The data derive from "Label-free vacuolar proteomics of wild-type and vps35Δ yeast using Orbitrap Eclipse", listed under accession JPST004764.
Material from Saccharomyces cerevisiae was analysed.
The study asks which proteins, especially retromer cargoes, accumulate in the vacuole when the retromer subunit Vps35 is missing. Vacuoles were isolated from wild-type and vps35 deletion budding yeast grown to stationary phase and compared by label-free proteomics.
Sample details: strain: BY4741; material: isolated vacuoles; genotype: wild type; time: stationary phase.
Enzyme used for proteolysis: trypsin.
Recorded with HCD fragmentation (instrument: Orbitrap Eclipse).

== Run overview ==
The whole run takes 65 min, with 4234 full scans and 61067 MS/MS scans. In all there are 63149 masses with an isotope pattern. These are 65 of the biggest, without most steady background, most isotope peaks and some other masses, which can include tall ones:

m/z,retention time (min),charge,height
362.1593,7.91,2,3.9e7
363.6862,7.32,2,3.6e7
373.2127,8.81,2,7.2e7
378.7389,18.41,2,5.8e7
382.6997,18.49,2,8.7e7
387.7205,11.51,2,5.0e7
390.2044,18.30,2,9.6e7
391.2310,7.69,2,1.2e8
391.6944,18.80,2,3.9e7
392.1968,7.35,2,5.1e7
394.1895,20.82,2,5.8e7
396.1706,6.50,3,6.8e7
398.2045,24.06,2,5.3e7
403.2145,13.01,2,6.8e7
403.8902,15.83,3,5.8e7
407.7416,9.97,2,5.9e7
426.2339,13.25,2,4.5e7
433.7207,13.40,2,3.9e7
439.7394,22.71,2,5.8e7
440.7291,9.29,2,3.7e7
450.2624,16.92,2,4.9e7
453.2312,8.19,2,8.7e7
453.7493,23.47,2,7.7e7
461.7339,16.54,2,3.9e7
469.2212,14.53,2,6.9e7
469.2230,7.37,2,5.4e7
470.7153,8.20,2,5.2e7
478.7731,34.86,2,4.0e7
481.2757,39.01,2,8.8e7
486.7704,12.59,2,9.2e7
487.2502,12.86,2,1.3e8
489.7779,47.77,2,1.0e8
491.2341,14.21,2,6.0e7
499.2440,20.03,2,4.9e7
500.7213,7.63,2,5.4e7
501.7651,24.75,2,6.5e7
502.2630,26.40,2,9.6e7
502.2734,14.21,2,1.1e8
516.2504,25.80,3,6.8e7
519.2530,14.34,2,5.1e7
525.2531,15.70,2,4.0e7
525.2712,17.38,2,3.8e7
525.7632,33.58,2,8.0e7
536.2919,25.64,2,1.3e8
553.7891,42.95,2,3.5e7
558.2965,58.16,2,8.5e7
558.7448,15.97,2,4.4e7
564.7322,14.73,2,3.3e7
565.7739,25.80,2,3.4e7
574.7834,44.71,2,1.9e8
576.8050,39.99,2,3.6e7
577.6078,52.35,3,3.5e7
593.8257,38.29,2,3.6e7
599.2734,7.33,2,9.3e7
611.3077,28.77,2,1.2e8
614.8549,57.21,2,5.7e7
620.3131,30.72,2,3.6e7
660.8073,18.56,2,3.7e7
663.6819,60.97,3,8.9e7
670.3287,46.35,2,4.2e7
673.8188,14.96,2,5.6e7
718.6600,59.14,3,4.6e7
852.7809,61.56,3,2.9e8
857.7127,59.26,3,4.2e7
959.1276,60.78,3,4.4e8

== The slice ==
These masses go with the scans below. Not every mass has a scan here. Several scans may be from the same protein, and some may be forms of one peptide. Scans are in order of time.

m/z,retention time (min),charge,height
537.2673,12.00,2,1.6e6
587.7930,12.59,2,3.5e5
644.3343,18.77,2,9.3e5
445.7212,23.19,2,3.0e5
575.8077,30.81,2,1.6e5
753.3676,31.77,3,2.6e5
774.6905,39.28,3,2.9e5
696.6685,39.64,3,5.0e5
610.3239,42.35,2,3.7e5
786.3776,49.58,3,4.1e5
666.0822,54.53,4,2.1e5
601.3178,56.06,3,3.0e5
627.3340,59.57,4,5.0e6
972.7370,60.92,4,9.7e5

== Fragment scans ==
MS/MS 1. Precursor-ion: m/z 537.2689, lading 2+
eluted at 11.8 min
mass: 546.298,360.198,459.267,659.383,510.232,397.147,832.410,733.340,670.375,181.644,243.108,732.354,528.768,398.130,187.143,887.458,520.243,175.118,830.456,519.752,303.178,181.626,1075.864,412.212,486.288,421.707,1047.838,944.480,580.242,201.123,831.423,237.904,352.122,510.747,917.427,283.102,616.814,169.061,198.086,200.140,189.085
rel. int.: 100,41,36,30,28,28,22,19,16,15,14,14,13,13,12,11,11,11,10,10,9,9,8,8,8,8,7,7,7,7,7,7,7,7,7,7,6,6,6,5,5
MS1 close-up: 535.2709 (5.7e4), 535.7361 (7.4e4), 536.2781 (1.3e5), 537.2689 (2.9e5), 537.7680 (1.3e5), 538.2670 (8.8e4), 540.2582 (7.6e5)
First choice: EGGGNLSVGQR
Estimated probability: 0.99
Other candidates: none
Peaks accounted for: 175.118 (y1) | 303.178 (y2) | 360.198 (y3) | 459.267 (y4) | 546.298 (y5) | 659.383 (y6) | 830.456 (y8) | 887.458 (y9) | 944.480 (y10) | 169.061 (b2-H2O) | 283.102 (b4-H2O) | 397.147 (b5-H2O) | 398.130 (b5-NH3) | 510.232 (b6-H2O) | 201.123 (int(LS))

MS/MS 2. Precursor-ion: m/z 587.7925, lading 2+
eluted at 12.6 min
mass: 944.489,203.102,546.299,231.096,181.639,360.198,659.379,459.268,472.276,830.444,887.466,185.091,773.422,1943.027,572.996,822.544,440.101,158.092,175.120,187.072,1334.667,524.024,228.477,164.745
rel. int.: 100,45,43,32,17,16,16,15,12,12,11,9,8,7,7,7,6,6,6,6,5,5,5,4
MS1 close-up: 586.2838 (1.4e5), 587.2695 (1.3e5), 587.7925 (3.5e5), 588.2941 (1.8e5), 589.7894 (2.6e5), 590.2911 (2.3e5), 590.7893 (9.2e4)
Relative to scan 1, the neutral mass is about 101.05 Da heavier. Shared peaks include that scan's y1, y3, y4, y5, y6, y8, y9 and y10.
First choice: TEGGGNLSVGQR
Estimated probability: 0.99
Other candidates: none
Peaks accounted for: 175.120 (y1) | 360.198 (y3) | 459.268 (y4) | 546.299 (y5) | 659.379 (y6) | 773.422 (y7) | 830.444 (y8) | 887.466 (y9) | 944.489 (y10) | 231.096 (b2) | 158.092 (y1-NH3) | 203.102 (a2) | 187.072 (int(EG))

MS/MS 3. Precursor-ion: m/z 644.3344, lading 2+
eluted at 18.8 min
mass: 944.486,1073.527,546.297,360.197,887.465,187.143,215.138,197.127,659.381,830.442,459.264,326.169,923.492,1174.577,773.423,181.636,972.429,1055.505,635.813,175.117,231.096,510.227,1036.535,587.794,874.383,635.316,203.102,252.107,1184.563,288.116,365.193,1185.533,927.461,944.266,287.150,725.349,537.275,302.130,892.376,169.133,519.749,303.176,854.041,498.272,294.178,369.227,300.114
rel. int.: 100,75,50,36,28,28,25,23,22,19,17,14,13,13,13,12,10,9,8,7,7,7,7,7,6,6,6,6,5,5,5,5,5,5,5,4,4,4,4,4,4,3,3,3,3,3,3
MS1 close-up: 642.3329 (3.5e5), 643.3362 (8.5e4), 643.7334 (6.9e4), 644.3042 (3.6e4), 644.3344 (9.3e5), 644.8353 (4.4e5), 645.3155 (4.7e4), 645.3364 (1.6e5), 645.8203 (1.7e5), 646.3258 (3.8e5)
Compared with scan 2, this peptide measures about 113.08 Da heavier. Recurring here: scan 2's y3, y4, y5, y6, y7, y8, y9 and y10.
First choice: LTEGGGNLSVGQR
Estimated probability: 0.99
Other candidates: none
Peaks accounted for: 175.117 (y1) | 303.176 (y2) | 360.197 (y3) | 459.264 (y4) | 546.297 (y5) | 659.381 (y6) | 773.423 (y7) | 830.442 (y8) | 887.465 (y9) | 944.486 (y10) | 1073.527 (y11) | 1174.577 (y12) | 587.794 (y12 2+) | 215.138 (b2) | 927.461 (y10-NH3) | 197.127 (b2-H2O) | 326.169 (b3-H2O) | 725.349 (b8-NH3) | 187.143 (a2) | 635.813 (prec-NH3 2+) | 203.102 (int(TE-CO)) | 231.096 (int(TE)) | 288.116 (int(TEG))

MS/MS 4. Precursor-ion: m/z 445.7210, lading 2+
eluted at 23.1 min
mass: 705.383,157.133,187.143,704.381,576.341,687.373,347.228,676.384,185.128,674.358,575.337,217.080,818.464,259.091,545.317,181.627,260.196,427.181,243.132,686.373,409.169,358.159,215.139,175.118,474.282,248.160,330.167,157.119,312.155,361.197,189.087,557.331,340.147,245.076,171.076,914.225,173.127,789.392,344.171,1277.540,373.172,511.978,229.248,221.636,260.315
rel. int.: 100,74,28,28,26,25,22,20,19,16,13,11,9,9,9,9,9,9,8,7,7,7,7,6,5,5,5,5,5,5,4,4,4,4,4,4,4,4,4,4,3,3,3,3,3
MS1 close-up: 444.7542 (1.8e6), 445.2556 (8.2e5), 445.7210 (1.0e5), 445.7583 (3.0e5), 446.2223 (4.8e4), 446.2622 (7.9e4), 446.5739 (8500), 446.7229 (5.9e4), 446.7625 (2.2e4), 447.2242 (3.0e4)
First choice: TDEAIWR
Estimated probability: 0.90
Other candidates: none
Peaks accounted for: 175.118 (y1) | 361.197 (y2) | 474.282 (y3) | 545.317 (y4) | 674.358 (y5) | 789.392 (y6) | 217.080 (b2) | 344.171 (y2-NH3) | 189.087 (a2)

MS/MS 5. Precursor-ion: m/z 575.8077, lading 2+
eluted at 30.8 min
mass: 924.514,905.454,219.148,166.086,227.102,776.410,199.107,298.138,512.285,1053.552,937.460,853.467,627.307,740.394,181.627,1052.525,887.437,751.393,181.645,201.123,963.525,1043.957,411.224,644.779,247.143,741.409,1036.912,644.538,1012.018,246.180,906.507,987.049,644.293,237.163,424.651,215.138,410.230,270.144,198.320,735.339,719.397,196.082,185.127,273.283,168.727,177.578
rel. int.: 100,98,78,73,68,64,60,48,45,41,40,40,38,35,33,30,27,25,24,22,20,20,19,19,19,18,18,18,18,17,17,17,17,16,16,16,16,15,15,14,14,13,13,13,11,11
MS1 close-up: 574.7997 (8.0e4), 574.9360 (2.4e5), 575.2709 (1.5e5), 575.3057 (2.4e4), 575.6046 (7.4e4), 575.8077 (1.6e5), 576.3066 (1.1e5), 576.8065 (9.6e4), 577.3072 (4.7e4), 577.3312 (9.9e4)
First choice: PEALIDHVEK
Estimated probability: 0.99
Other candidates: none
Peaks accounted for: 512.285 (y4) | 627.307 (y5) | 740.394 (y6) | 853.467 (y7) | 924.514 (y8) | 1053.552 (y9) | 227.102 (b2) | 298.138 (b3) | 411.224 (b4) | 906.507 (y8-H2O) | 199.107 (a2) | 270.144 (a3)

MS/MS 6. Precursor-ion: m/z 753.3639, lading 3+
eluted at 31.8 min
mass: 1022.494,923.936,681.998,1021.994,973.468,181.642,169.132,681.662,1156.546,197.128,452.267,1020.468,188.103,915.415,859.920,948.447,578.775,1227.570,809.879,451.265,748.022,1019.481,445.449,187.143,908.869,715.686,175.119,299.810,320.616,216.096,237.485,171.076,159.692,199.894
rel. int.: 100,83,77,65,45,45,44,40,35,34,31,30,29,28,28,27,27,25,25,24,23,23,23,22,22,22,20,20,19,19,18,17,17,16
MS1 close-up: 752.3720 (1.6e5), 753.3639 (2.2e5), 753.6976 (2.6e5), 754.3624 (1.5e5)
First choice: NTPVEVDIYAHANSTNVNGSR
Estimated probability: 0.90
Other candidates: none
Peaks accounted for: 175.119 (y1) | 948.447 (y9) | 1019.481 (y10) | 1156.546 (y11) | 578.775 (y11 2+) | 1227.570 (y12) | 809.879 (y15 2+) | 923.936 (y17 2+) | 973.468 (y18 2+) | 1021.994 (y19 2+) | 681.662 (y19 3+) | 216.096 (b2) | 915.415 (y17-NH3 2+) | 188.103 (a2) | 169.132 (int(PV-CO)) | 197.128 (int(PV)) | 681.998 (y19 3+ iso1) | 1022.494 (y19 2+ iso1)

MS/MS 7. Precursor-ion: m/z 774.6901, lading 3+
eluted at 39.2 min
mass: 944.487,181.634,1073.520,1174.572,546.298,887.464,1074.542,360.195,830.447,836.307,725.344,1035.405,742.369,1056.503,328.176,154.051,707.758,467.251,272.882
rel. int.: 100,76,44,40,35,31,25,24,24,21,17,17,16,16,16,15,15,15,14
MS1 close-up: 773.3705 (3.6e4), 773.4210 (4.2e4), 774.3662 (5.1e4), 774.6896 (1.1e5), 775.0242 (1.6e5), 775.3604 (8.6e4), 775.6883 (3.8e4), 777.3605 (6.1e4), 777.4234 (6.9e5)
Compared with scan 3, the neutral mass is about 1034.39 Da heavier. Shared peaks include scan 3's y3, y5, y8, y9, y10, y11 and y12.
First choice: SM[Oxidation]SNDGLDAQLTEGGGNLSVGQR
Estimated probability: 0.90
Other candidates: none
Peaks accounted for: 360.195 (y3) | 546.298 (y5) | 830.447 (y8) | 887.464 (y9) | 944.487 (y10) | 1073.520 (y11) | 1174.572 (y12) | 836.307 (b8) | 1035.405 (b10) | 1056.503 (y11-NH3)

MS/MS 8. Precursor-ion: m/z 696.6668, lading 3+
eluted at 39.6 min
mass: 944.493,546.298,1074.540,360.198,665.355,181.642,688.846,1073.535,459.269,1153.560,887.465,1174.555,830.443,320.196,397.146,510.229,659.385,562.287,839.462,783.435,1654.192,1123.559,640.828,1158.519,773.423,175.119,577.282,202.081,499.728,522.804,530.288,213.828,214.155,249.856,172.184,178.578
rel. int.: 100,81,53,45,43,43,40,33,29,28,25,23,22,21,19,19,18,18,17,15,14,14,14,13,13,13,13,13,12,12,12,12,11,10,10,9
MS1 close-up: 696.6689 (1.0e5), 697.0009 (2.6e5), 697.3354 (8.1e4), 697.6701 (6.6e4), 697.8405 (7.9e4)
Relative to scan 3, the neutral mass is about 800.32 Da heavier. Recurring here: scan 3's y4, y5, y6, y7, y8, y9, y10 and y11.
First choice: SNDGLDAQLTEGGGNLSVGQR
Estimated probability: 0.99
Other candidates: none
Peaks accounted for: 175.119 (y1) | 360.198 (y3) | 459.269 (y4) | 546.298 (y5) | 659.385 (y6) | 773.423 (y7) | 830.443 (y8) | 887.465 (y9) | 944.493 (y10) | 1073.535 (y11) | 202.081 (b2)

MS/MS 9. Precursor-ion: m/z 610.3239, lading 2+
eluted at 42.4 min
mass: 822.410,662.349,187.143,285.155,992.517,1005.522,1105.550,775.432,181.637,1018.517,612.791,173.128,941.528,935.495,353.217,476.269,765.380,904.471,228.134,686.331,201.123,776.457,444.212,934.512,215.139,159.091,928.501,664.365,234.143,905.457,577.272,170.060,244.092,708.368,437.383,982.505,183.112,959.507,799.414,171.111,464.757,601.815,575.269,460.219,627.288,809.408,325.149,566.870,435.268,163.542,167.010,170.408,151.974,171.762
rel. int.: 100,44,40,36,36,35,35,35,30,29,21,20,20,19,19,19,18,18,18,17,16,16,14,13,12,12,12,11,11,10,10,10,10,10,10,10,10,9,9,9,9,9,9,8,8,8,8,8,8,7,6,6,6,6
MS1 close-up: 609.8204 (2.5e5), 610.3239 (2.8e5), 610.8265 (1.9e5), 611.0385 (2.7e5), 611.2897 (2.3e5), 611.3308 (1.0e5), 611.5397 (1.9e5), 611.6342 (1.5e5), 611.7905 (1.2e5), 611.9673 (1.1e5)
First choice: LNGLGGSADFLR
Estimated probability: 0.99
Other candidates: none
Peaks accounted for: 435.268 (y3) | 708.368 (y6) | 765.380 (y7) | 822.410 (y8) | 935.495 (y9) | 992.517 (y10) | 228.134 (b2) | 285.155 (b3) | 601.815 (prec-NH3 2+)

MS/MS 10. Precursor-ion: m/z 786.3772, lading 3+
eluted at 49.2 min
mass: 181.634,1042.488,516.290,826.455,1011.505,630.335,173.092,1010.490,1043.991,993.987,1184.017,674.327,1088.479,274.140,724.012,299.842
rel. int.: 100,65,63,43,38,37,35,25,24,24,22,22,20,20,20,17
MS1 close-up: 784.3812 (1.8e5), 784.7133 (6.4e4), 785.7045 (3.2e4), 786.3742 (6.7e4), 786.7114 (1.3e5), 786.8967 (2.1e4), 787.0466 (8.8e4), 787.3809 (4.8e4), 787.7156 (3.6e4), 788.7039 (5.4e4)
First choice: TATPSFEGIHDIDM[Oxidation]PVNPPFR
Estimated probability: 0.90
Other candidates: none
Peaks accounted for: 516.290 (y4) | 630.335 (y5) | 826.455 (y7) | 993.987 (y17 2+) | 1042.488 (y18 2+) | 173.092 (b2) | 274.140 (b3)

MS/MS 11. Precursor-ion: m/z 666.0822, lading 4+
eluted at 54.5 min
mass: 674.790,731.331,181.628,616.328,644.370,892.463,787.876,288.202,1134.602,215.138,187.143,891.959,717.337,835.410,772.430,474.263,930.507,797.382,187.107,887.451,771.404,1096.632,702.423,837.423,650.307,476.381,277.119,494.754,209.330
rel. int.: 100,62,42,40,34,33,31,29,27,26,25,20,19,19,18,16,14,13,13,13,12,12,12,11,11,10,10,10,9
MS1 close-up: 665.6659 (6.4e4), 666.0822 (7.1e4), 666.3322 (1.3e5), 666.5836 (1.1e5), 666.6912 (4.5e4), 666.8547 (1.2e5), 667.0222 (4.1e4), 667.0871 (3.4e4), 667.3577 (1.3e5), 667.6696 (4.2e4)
First choice: ASHVDQTEHDLDILVTDQGLADLR
Estimated probability: 0.90
Other candidates: none
Peaks accounted for: 288.202 (y2) | 474.263 (y4) | 644.370 (y6) | 772.430 (y7) | 887.451 (y8) | 494.754 (y9 2+) | 674.790 (b12 2+) | 731.331 (b13 2+) | 787.876 (b14 2+)

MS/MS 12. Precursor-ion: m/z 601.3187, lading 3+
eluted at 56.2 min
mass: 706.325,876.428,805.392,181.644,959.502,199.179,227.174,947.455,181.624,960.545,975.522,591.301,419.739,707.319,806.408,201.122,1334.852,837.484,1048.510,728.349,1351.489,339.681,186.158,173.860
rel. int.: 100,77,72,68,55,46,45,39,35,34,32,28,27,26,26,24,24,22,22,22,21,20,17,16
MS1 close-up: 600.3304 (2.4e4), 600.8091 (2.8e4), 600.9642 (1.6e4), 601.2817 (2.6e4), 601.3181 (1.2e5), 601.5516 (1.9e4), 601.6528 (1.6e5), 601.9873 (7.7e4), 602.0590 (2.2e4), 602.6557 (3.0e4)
First choice: ILVLDEATAAVDVETDK
Estimated probability: 0.90
Other candidates: none
Peaks accounted for: 591.301 (y5) | 706.325 (y6) | 805.392 (y7) | 876.428 (y8) | 947.455 (y9) | 1048.510 (y10) | 227.174 (b2) | 837.484 (b8-H2O) | 199.179 (a2)

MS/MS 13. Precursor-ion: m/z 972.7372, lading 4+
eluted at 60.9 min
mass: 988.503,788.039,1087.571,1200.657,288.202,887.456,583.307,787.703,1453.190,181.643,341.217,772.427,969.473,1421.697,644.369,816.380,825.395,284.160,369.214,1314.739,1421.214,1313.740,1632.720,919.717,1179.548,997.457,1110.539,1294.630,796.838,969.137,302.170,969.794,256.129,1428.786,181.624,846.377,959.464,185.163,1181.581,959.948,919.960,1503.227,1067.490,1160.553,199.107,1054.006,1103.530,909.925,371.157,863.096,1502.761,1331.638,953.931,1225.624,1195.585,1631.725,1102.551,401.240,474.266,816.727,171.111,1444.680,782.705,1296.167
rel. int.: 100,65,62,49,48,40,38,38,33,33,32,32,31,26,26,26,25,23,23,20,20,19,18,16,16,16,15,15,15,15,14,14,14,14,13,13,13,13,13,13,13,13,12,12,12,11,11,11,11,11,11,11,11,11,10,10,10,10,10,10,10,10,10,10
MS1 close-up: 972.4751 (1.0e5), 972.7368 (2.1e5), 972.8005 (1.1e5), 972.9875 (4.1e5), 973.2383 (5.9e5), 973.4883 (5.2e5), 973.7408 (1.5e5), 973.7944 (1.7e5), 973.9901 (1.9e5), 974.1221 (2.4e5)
Relative to scan 11, this peptide measures about 1226.62 Da heavier. Shared peaks include that scan's y2, y4, y6, y7 and y8.
First choice: VDPTGISTIVPM[Oxidation]ASHVDQTEHDLDILVTDQGLADLR
Estimated probability: 0.90
Other candidates: none
Peaks accounted for: 288.202 (y2) | 474.266 (y4) | 644.369 (y6) | 772.427 (y7) | 887.456 (y8) | 988.503 (y9) | 1087.571 (y10) | 1200.657 (y11) | 1313.740 (y12) | 1453.190 (y26 2+) | 969.137 (y26 3+) | 1102.551 (y30 3+) | 583.307 (b6) | 1444.680 (y26-NH3 2+) | 284.160 (a3) | 171.111 (int(GI)) | 199.107 (int(PT)) | 256.129 (int(PTG)) | 302.170 (int(IST)) | 369.214 (int(PTGI)) | 371.157 (int(DPTG)) | 401.240 (int(STIV)) | 969.473 (y26 3+ iso1) | 1314.739 (y12 iso1)

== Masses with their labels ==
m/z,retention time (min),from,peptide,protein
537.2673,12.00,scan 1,EGGGNLSVGQR,YCF1
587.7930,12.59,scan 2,TEGGGNLSVGQR,YCF1
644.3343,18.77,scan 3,LTEGGGNLSVGQR,YCF1
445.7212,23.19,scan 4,TDEAIWR,YCF1
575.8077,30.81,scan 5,PEALIDHVEK,ACH1
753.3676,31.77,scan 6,NTPVEVDIYAHANSTNVNGSR,ACH1
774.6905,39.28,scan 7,SM[Oxidation]SNDGLDAQLTEGGGNLSVGQR,YCF1
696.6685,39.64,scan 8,SNDGLDAQLTEGGGNLSVGQR,YCF1
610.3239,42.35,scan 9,LNGLGGSADFLR,ACH1
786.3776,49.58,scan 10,TATPSFEGIHDIDM[Oxidation]PVNPPFR,ACH1
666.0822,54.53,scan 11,ASHVDQTEHDLDILVTDQGLADLR,ACH1
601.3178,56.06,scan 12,ILVLDEATAAVDVETDK,YCF1
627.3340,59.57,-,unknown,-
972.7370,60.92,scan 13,VDPTGISTIVPM[Oxidation]ASHVDQTEHDLDILVTDQGLADLR,ACH1

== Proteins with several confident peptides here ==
- Scans 1, 2, 3, 4, 7, 8 and 12: 7 peptides of Metal resistance protein YCF1 (YCF1, P39109). These scans cover residues 1374-1380, 1393-1415 and 1430-1446 of its 1515 residues.
- Scans 5, 6, 9, 10, 11 and 13: 6 peptides of Acetyl-CoA hydrolase (ACH1, P32316). These scans cover residues 51-60, 181-201, 369-389, 391-402 and 419-454 of its 526 residues.